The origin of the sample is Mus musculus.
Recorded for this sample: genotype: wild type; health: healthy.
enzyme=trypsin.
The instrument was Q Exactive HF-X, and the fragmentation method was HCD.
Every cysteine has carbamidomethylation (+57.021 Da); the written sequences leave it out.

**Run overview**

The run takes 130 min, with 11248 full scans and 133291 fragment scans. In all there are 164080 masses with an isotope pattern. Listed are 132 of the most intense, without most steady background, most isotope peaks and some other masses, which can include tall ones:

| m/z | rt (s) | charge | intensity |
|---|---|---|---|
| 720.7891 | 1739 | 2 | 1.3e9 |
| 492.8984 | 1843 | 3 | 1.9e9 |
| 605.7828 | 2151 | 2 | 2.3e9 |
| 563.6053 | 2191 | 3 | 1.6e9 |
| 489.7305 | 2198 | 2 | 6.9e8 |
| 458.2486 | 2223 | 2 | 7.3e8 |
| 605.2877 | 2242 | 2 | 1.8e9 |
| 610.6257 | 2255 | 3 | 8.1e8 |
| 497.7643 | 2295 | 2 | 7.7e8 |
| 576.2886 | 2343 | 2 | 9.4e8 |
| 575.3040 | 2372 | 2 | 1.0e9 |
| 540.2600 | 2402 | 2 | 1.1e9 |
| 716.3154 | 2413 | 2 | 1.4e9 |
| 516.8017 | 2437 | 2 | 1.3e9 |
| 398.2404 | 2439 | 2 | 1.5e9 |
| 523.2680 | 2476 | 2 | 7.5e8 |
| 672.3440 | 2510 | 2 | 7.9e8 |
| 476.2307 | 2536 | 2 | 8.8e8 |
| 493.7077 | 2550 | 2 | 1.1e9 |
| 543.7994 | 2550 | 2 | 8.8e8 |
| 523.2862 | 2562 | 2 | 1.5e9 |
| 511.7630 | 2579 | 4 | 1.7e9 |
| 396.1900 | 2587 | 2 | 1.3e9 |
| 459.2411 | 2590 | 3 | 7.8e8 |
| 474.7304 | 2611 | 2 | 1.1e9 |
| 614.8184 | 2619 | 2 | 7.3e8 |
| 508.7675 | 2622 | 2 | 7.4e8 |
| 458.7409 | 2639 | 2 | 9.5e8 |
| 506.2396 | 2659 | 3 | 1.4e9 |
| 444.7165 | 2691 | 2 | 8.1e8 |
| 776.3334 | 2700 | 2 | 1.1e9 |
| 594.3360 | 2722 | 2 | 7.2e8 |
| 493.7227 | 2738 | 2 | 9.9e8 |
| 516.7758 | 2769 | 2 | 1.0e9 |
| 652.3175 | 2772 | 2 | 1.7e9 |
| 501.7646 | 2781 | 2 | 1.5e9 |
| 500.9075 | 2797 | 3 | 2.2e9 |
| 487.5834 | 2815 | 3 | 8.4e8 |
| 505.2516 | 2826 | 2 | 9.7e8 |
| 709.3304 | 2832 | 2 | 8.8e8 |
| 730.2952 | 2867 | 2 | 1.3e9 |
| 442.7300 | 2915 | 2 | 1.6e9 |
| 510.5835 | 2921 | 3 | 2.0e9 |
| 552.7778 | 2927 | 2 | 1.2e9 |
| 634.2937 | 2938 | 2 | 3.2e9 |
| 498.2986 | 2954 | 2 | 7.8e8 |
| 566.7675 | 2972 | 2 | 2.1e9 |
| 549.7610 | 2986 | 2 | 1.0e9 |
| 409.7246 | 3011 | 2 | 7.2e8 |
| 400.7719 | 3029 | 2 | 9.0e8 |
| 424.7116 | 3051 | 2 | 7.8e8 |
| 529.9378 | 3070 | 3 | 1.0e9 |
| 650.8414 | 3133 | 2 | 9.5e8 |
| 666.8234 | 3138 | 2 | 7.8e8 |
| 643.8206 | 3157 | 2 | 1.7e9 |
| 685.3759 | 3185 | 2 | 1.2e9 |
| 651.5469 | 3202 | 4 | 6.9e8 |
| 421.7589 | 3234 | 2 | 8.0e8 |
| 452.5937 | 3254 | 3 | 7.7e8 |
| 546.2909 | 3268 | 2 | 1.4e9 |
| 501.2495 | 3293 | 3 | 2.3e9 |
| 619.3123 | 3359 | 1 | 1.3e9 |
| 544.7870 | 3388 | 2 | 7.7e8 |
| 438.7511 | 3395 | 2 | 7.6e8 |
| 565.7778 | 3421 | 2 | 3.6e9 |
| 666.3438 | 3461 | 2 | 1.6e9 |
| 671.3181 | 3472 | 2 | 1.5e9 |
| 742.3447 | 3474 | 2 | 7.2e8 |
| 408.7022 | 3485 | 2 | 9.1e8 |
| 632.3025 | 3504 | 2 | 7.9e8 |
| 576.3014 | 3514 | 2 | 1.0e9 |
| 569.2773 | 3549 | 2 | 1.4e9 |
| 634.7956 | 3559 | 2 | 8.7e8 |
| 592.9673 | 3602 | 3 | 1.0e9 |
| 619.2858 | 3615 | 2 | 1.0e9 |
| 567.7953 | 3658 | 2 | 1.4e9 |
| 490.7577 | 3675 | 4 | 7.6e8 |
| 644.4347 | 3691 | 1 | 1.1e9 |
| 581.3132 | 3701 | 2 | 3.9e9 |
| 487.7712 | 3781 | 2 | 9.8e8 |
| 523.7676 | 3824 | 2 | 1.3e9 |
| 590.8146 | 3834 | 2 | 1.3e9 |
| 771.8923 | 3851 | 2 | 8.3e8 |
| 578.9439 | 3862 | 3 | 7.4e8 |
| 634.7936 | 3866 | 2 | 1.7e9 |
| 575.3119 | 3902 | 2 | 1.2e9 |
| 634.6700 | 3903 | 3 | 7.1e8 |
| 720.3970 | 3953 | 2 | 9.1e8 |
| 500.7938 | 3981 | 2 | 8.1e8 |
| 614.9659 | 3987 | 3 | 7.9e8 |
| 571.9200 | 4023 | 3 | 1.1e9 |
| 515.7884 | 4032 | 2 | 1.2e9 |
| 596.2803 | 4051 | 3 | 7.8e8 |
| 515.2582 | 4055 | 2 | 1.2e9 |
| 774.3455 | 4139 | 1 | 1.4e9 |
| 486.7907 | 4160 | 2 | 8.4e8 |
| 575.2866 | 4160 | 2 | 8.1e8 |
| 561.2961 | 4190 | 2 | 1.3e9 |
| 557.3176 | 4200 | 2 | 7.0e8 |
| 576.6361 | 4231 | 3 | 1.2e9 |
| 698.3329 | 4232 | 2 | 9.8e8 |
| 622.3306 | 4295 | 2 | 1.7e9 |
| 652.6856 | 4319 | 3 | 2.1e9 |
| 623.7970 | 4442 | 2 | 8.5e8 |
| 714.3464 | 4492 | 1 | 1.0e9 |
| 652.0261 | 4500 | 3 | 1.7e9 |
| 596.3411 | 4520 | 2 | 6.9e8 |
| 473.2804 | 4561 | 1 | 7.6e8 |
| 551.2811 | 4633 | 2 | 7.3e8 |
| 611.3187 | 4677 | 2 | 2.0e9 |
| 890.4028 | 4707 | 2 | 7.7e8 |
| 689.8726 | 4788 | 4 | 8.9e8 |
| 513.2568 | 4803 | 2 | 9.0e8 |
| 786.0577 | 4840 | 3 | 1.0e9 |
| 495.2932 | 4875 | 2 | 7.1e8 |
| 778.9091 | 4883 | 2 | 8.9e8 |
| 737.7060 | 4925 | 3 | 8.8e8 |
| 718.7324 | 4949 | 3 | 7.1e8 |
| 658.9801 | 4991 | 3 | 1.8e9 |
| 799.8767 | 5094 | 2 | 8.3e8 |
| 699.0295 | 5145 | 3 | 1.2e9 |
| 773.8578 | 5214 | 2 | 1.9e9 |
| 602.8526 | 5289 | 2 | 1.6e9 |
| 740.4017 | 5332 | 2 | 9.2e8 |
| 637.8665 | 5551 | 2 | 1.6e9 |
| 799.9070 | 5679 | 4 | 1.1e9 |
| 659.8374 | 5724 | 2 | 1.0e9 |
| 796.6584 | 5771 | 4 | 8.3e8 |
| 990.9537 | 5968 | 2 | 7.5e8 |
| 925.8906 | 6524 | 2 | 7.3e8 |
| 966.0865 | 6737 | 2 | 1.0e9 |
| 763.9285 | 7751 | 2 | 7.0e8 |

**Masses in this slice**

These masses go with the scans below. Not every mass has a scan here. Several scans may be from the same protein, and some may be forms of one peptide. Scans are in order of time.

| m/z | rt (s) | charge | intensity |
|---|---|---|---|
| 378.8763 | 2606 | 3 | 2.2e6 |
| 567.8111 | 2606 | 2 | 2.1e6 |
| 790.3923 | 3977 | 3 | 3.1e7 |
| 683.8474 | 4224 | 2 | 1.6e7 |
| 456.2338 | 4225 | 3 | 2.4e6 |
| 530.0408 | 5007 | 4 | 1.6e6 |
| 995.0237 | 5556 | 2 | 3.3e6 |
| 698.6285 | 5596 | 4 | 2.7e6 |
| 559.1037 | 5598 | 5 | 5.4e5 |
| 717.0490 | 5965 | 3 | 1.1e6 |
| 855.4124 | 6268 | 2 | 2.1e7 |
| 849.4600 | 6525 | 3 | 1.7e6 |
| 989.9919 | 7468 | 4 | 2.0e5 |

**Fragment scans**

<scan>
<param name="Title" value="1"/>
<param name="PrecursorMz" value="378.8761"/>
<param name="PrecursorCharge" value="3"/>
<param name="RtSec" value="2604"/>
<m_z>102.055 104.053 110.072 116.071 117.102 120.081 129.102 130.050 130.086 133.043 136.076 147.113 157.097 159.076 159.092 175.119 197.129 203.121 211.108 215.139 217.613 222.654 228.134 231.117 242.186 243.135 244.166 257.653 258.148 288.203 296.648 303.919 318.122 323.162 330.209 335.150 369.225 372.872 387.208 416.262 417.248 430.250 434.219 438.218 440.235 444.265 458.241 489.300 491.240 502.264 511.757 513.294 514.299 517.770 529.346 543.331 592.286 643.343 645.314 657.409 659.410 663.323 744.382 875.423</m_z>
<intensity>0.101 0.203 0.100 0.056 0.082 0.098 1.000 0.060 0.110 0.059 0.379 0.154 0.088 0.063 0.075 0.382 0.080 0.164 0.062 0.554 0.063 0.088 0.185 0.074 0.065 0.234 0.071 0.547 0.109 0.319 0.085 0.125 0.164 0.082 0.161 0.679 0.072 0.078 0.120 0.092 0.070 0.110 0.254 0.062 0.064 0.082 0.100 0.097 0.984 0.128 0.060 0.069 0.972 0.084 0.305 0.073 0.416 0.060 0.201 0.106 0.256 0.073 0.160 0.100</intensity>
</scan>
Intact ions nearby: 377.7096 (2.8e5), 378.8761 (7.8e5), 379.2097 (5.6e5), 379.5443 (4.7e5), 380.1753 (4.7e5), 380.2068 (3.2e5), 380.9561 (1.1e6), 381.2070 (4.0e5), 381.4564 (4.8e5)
Rank 1: IKMVATGVCR
Confidence: 98%
Source protein: Alcohol dehydrogenase 1 (Adh1, P00329)
Ion assignments: y1 175.119, y2 335.150, y3 434.219, y3++ 217.613, y4 491.240, y5 592.286, y5++ 296.648, y6 663.323, b2 242.186, b5 543.331, y2-NH3 318.122, y6-H2O 645.314, y6-H2O++ 323.162, y7-H2O 744.382, y8-H2O 875.423, y8-H2O++ 438.218, y9-H2O++ 502.264, b4-NH3++ 228.134, p-H2O+++ 372.872, int. KMVA 430.250, imm M 104.053, imm C(cam) 133.043

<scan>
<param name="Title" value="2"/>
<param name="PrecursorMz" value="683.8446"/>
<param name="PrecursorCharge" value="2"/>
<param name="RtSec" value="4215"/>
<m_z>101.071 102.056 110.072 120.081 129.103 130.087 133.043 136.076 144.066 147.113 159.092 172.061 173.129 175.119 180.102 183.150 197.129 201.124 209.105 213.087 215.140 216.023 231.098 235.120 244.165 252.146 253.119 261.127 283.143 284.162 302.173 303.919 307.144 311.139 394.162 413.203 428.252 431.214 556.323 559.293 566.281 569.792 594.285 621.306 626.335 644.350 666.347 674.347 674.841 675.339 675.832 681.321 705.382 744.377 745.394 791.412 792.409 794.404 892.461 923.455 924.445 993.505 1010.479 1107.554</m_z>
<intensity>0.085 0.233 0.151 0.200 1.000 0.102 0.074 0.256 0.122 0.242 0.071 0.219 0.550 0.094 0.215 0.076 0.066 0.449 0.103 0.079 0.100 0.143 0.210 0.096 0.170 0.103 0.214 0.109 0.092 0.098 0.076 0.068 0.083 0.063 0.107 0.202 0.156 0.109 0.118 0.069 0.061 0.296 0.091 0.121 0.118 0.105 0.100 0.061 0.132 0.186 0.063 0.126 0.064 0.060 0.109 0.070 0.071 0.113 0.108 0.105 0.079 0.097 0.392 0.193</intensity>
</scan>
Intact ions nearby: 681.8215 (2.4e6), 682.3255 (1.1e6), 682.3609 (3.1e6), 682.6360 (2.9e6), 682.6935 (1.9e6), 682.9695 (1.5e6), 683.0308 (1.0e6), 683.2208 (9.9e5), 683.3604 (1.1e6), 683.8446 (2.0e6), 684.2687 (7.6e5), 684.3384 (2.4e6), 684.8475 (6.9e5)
Rank 1: DLKSELSGNFEK
Confidence: 99%
Source protein: Annexin A11 (Anxa11, P97384)
Ion assignments: y1 147.113, y5 594.285, y6 681.321, y7 794.404, y8 923.455, y9 1010.479, y10++ 569.792, y11++ 626.335, y1-H2O 129.103, y1-NH3 130.087, a2 201.124, p-H2O++ 674.841, p-NH3++ 675.339, imm E 102.056, imm F 120.081
Probably co-isolated: IM[Oxidation]NTFSVMPSPK [z=2] - y2 244.165, b2 261.127, y4 428.252, y5 559.293, y7 745.394, y8 892.461, y9 993.505, y10 1107.554

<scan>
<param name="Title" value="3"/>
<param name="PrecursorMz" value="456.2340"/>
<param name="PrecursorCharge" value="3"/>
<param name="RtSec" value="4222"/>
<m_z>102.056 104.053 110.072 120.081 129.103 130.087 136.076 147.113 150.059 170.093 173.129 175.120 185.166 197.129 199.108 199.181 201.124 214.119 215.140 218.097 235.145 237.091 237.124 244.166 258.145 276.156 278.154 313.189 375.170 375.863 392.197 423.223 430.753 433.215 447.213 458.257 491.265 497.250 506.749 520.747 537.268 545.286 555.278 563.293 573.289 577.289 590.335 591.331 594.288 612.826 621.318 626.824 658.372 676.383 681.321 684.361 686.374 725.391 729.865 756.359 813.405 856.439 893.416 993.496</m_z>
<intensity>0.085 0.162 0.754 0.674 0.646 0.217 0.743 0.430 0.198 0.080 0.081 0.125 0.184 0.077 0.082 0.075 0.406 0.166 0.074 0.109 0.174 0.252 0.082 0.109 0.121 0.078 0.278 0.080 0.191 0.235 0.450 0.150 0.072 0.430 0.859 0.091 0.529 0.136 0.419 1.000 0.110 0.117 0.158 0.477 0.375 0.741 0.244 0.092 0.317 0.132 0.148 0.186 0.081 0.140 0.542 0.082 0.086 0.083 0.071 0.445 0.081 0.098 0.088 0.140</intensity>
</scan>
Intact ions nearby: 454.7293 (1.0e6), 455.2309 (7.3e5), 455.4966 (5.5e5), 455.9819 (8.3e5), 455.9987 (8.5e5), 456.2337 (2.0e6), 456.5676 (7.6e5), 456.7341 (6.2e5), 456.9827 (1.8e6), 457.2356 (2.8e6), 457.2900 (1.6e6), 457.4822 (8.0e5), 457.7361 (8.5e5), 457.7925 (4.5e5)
Same neutral mass as scan 2, at another charge and at about the same time. Recurring here: that scan's y1, y5 and y6.
Rank 1: DLKSELSGNFEK
Confidence: 99%
Source protein: Annexin A11 (Anxa11, P97384)
Ion assignments: y1 147.113, y2 276.156, y3 423.223, y4 537.268, y5 594.288, y6 681.321, b5 573.289, b6 686.374, y1-H2O 129.103, y1-NH3 130.087, y2-H2O 258.145, b5-H2O 555.278, b8-NH3 813.405, a2 201.124, imm E 102.056, imm F 120.081

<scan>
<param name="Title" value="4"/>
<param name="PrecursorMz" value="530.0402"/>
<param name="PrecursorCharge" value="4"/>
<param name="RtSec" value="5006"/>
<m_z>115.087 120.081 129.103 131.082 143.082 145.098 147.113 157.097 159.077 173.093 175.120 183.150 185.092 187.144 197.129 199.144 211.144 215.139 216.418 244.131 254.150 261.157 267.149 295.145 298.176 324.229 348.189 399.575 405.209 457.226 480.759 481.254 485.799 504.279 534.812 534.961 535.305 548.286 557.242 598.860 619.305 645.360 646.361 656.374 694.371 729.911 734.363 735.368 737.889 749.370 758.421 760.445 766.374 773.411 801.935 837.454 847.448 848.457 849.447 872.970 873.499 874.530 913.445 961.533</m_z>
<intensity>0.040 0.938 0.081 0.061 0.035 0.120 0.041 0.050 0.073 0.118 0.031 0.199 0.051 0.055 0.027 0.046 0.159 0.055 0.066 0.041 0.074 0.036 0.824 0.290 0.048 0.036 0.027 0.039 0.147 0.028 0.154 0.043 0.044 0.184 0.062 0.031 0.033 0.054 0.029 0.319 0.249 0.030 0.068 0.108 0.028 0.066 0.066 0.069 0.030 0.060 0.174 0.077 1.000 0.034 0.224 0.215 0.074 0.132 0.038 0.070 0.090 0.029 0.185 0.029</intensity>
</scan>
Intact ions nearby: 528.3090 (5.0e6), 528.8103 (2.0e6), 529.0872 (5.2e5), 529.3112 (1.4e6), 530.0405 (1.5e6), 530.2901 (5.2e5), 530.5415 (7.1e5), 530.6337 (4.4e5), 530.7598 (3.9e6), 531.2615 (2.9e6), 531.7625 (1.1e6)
Rank 1: GTITAASGFDPLRDAEVLRK
Confidence: 90%
Source protein: Annexin A11 (Anxa11, P97384)
Ion assignments: y1 147.113, y10++ 598.860, y10+++ 399.575, y11++ 656.374, y12++ 729.911, y13++ 758.421, y14++ 801.935, y14+++ 534.961, y15++ 837.454, y16++ 872.970, b2 159.077, y1-H2O 129.103, b3-H2O 254.150, a2 131.082, int. TAA 244.131, imm F 120.081
Probably co-isolated: FFFDVGSNK [z=2] - y2 261.157, b2 295.145, y3 348.189, y4 405.209, y5 504.279, b4 557.242, y6 619.305, y7 766.374, y8 913.445

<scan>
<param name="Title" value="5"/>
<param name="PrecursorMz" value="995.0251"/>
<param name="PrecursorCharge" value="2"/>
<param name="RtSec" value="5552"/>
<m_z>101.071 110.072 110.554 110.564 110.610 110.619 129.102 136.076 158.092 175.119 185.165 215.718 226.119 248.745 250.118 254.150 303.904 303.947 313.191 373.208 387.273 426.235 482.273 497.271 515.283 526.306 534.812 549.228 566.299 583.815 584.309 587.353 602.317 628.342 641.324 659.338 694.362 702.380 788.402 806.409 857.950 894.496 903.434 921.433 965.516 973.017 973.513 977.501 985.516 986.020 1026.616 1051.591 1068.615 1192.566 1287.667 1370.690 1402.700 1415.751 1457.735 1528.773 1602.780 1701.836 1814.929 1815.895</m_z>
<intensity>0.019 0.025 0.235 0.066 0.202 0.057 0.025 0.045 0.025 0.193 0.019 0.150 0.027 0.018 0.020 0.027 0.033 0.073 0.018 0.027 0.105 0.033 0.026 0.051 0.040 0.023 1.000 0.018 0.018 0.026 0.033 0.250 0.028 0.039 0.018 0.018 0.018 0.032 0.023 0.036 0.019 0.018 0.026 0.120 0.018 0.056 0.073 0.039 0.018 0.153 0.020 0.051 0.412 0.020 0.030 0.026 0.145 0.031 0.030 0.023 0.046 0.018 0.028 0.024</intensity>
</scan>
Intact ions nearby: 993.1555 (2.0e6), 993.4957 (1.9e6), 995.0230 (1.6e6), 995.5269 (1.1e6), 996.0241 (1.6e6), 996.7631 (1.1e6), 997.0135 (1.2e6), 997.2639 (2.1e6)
Rank 1: GTITAASGFDPLRDAEVLR
Confidence: 99%
Source protein: Annexin A11 (Anxa11, P97384)
Ion assignments: y1 175.119, y3 387.273, y5 587.353, y6 702.380, y9 1068.615, y9++ 534.812, b4 373.208, b6 515.283, b7 602.317, b8 659.338, b9 806.409, b10 921.433, b13 1287.667, b14 1402.700, b16 1602.780, b17 1701.836, b18 1814.929, y1-NH3 158.092, y9-NH3 1051.591, y9-NH3++ 526.306, y10-NH3++ 583.815, y13-NH3 1457.735, y14-NH3 1528.773, b3-H2O 254.150, b5-H2O 426.235, b6-H2O 497.271, b7-H2O 584.309, b8-H2O 641.324, b9-H2O 788.402, p-H2O++ 986.020, int. DPLR 482.273

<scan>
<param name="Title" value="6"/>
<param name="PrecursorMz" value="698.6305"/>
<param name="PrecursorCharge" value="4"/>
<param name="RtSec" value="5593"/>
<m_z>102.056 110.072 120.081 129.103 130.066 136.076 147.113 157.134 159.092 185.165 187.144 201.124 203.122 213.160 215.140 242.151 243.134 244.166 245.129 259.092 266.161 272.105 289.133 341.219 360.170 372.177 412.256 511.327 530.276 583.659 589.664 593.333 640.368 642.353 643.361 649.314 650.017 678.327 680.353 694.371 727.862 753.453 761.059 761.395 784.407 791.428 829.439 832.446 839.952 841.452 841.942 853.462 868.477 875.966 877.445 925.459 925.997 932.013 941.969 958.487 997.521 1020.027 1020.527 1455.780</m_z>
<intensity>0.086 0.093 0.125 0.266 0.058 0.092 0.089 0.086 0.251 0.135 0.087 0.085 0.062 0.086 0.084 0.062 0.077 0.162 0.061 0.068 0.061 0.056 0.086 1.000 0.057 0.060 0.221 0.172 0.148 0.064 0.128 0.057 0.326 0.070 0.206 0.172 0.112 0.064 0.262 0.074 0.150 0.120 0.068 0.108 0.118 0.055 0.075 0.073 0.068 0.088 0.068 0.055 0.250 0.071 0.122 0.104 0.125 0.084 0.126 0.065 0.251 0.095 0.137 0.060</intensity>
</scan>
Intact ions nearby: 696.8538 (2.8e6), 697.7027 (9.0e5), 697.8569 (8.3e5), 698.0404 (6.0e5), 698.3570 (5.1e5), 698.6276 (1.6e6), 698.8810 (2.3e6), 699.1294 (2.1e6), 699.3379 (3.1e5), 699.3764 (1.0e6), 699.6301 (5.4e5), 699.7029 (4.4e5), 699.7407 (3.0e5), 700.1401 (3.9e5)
Rank 1: CKAAVLWELHKPFTIEDIEVAPPK
Confidence: 99%
Source protein: Alcohol dehydrogenase 1 (Adh1, P00329)
Ion assignments: y1 147.113, y2 244.166, y3 341.219, y4 412.256, y5 511.327, y6 640.368, y7 753.453, y8 868.477, y9 997.521, y13 1455.780, b2 289.133, b3 360.170, b5 530.276, b6 643.361, b7 829.439, b8 958.487, b14++ 841.452, b17++ 1020.027, b17+++ 680.353, b19+++ 761.059, y1-H2O 129.103, b2-NH3 272.105, b14-H2O++ 832.446, p-NH3++++ 694.371, int. VL-CO 185.165, int. TI-CO 187.144, int. VL 213.160, int. TI 215.140, int. AAV 242.151, int. EL 243.134, int. PF 245.129, int. HK 266.161, imm E 102.056, imm H 110.072, imm F 120.081, imm W 159.092, b19+++ 13C 761.395, b17++ 13C 1020.527

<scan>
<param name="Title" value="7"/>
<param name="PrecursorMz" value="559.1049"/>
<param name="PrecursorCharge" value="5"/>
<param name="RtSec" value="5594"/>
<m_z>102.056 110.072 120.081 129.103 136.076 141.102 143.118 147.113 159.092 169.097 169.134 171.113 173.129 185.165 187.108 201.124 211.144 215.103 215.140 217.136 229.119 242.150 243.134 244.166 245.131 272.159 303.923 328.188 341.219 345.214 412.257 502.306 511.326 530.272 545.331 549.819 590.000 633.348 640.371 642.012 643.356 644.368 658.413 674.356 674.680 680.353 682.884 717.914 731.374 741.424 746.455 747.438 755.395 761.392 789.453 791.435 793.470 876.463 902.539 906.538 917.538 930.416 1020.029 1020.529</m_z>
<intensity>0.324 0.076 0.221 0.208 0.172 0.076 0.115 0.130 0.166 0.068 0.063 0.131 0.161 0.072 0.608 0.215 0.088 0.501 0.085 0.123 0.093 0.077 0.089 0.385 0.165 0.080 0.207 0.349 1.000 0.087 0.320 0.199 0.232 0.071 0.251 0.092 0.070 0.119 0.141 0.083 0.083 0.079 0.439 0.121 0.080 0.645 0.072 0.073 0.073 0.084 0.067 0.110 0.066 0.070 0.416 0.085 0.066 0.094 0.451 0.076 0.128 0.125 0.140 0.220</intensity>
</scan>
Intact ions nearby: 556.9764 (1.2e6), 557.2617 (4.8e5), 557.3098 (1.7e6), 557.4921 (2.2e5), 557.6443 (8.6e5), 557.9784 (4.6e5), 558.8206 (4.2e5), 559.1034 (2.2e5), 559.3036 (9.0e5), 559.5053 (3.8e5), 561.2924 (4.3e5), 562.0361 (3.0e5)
Same neutral mass as scan 6, in a different charge state and at about the same time. Recurring here: that scan's b17++, b17+++, y1, y2, y3, y4, y5 and y6.
Rank 1: CKAAVLWELHKPFTIEDIEVAPPK
Confidence: 90%
Source protein: Alcohol dehydrogenase 1 (Adh1, P00329)
Ion assignments: y1 147.113, y2 244.166, y3 341.219, y3++ 171.113, y4 412.257, y5 511.326, y6 640.371, b5 530.272, b6 643.356, b16+++ 642.012, b17++ 1020.029, b17+++ 680.353, y1-H2O 129.103, int. AAV 242.150, imm E 102.056, imm H 110.072, imm F 120.081, imm W 159.092, b17++ 13C 1020.529
Probably co-isolated: DVLMISLTPK [z=2] - b2 215.103, b3 328.188, y3 345.214, y5 545.331, y6 658.413, y7 789.453, y8 902.539

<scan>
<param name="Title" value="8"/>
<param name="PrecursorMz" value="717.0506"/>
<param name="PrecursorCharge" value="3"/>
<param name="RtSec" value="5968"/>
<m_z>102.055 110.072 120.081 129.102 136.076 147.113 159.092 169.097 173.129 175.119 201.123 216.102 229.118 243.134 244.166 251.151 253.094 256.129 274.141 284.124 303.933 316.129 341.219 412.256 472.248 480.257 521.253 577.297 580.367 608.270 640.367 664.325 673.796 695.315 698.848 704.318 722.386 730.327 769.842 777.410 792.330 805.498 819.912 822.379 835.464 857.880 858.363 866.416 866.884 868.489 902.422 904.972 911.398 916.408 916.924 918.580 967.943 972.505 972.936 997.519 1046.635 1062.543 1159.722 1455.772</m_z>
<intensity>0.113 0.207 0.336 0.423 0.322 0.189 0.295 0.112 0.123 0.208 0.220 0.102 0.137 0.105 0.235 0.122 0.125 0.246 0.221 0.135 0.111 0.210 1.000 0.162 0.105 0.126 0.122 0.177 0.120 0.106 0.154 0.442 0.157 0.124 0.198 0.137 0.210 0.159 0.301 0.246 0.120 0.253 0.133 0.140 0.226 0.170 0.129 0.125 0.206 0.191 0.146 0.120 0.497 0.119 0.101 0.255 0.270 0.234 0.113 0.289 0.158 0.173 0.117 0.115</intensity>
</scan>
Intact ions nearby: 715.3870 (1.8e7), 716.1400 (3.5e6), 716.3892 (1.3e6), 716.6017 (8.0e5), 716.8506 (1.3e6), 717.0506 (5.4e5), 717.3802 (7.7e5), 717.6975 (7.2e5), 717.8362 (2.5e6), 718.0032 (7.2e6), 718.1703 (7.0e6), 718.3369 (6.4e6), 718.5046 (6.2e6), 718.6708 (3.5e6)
Compared with scan 7, this peptide measures about 642.36 Da lighter. Recurring here: that scan's y1, y2, y3, y4 and y6. Moved by the same mass, divided by the ion's charge: that scan's b17++ to 698.848 (b11++ here).
Rank 1: WELHKPFTIEDIEVAPPK
Confidence: 99%
Source protein: Alcohol dehydrogenase 1 (Adh1, P00329)
Ion assignments: y1 147.113, y2 244.166, y3 341.219, y4 412.256, y6 640.367, y9 997.519, y13 1455.772, b2 316.129, b11++ 698.848, b13++ 819.912, b15++ 904.972, y1-H2O 129.102, imm E 102.055, imm H 110.072, imm F 120.081, imm W 159.092

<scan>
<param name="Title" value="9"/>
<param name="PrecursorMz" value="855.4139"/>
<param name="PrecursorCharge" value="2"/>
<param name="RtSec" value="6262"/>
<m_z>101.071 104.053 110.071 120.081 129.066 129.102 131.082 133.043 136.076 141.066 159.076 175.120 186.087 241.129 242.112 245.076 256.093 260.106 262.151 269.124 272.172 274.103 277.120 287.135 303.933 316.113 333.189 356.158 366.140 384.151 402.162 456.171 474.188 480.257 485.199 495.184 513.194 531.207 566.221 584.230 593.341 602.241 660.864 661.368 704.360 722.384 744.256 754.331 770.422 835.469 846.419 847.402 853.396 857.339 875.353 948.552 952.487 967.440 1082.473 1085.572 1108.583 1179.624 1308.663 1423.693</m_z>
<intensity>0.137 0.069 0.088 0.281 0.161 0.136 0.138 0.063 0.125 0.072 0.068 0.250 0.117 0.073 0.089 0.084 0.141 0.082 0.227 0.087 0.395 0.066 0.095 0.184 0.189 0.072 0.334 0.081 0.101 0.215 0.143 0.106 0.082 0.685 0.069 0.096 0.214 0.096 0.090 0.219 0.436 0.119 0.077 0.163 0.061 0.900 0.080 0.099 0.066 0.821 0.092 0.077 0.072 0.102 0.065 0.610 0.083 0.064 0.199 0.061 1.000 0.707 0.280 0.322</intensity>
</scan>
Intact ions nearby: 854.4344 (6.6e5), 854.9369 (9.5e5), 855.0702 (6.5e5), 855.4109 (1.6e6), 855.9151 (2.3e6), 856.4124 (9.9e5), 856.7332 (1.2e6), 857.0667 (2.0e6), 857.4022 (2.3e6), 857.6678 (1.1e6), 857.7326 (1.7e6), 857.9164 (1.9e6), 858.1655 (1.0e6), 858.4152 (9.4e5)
Rank 1: GAGTDEACLIEIFASR
Confidence: 99%
Source protein: Annexin A11 (Anxa11, P97384)
Ion assignments: y1 175.120, y2 262.151, y3 333.189, y4 480.257, y5 593.341, y6 722.384, y7 835.469, y8 948.552, y9 1108.583, y10 1179.624, y11 1308.663, y12 1423.693, b2 129.066, b3 186.087, b4 287.135, b5 402.162, b6 531.207, b7 602.241, b9 875.353, b4-H2O 269.124, b5-H2O 384.151, b6-H2O 513.194, b7-H2O 584.230, b8-H2O 744.256, b9-H2O 857.339, a2 101.071, int. GT-CO 131.082, int. GT-H2O 141.066, int. GT 159.076, int. DE 245.076, int. GTD-H2O 256.093, int. GTD 274.103, int. DEA 316.113, imm F 120.081, imm C(cam) 133.043

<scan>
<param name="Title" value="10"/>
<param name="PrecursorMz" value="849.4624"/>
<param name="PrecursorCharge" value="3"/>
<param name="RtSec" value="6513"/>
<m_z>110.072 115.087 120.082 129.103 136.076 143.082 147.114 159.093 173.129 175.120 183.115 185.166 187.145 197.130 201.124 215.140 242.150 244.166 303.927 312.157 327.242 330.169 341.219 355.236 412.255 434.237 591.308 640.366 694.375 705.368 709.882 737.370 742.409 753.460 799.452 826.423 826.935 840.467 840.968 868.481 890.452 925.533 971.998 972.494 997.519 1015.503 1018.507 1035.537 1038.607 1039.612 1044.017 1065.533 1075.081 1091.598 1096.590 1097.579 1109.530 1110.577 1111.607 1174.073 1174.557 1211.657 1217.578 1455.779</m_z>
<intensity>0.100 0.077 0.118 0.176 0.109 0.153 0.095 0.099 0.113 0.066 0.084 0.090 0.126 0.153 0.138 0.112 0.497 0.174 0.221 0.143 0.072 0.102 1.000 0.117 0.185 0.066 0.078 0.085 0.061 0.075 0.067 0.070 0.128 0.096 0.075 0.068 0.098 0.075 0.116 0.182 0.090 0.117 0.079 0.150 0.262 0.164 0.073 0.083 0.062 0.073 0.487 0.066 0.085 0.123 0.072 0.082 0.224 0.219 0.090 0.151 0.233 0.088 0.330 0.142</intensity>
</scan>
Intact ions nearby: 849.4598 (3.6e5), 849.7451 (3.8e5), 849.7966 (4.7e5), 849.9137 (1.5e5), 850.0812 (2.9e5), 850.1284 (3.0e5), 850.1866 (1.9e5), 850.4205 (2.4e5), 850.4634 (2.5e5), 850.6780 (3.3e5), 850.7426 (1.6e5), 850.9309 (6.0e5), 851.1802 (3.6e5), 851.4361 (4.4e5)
Relative to scan 7, the neutral mass is about 245.12 Da lighter. Shared peaks include that scan's y1, y2, y3, y4 and y6.
Rank 1: AAVLWELHK[Carbamyl]PFTIEDIEVAPPK
Confidence: 85%
Source protein: Alcohol dehydrogenase 1 (Adh1, P00329)
Ion assignments: y1 147.114, y2 244.166, y3 341.219, y4 412.255, y6 640.366, y7 753.460, y8 868.481, y9 997.519, y11 1211.657, y13 1455.779, y18++ 1096.590, b2 143.082, b3 242.150, b4 355.236, b9 1091.598, y1-H2O 129.103, b12-H2O++ 709.882, a2 115.087, a4 327.242, int. TI-CO 187.145, int. TI-H2O 197.130, int. TI 215.140, imm H 110.072, imm F 120.082, imm W 159.093

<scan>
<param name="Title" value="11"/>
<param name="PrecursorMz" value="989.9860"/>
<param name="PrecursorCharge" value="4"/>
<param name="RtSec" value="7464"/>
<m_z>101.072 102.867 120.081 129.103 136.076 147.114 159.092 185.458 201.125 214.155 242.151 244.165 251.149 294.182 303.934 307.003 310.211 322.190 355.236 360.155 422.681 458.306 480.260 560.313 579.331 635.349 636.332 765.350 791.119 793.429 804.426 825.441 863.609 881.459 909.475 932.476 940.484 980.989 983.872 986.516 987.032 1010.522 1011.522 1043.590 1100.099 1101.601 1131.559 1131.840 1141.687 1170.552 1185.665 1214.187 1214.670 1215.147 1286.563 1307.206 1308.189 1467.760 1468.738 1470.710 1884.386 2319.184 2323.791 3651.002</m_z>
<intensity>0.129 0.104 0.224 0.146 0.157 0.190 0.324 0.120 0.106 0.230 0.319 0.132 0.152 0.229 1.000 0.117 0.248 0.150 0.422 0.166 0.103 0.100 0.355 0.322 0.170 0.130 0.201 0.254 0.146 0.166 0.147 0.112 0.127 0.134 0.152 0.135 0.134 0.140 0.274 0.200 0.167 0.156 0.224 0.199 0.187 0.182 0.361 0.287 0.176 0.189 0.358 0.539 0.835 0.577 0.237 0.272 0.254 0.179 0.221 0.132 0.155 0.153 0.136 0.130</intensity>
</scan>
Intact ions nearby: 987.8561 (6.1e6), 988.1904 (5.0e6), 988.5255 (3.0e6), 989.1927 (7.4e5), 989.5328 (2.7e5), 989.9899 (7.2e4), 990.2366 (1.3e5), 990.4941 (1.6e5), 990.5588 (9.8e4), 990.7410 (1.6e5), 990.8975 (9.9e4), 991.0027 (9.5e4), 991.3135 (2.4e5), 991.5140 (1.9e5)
Rank 1: LHALAEGTFAPLTALSHLQINDNPFDCTCGIVWFK
Confidence: 90%
Source protein: Immunoglobulin superfamily containing leucine-rich repeat protein (Islr, Q6GU68)
Ion assignments: y1 147.114, y2 294.182, y3 480.260, y4 579.331, y7 909.475, y8 1010.522, y9 1170.552, y12++ 765.350, b2 251.149, b3 322.190, b6 635.349, b8 793.429, b9 940.484, b10 1011.522, b21++ 1100.099, y1-H2O 129.103, int. LQI 355.236, int. PFD 360.155, imm Q 101.072, imm F 120.081, imm W 159.092

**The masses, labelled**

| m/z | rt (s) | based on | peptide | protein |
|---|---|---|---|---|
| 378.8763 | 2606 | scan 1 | IKMVATGVCR | Adh1 |
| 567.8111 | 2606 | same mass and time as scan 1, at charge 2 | IKMVATGVCR | Adh1 |
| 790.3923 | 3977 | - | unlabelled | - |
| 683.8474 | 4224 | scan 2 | DLKSELSGNFEK | Anxa11 |
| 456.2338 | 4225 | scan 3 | DLKSELSGNFEK | Anxa11 |
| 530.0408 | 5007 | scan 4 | GTITAASGFDPLRDAEVLRK | Anxa11 |
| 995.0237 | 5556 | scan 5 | GTITAASGFDPLRDAEVLR | Anxa11 |
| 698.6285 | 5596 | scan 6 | CKAAVLWELHKPFTIEDIEVAPPK | Adh1 |
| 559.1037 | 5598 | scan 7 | CKAAVLWELHKPFTIEDIEVAPPK | Adh1 |
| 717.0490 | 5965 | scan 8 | WELHKPFTIEDIEVAPPK | Adh1 |
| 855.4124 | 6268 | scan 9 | GAGTDEACLIEIFASR | Anxa11 |
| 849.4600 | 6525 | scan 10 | AAVLWELHK[Carbamyl]PFTIEDIEVAPPK | Adh1 |
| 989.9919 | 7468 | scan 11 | LHALAEGTFAPLTALSHLQINDNPFDCTCGIVWFK | Islr |

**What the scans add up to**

- Scans 1, 6, 7, 8 and 10: 4 peptides of Alcohol dehydrogenase 1 (Adh1, P00329). These scans cover residues 10-33 and 39-48 of its 375 residues.
- Scans 2, 3, 4, 5 and 9: 4 peptides of Annexin A11 (Anxa11, P97384). These scans cover residues 190-209, 251-262 and 285-300 of its 503 residues.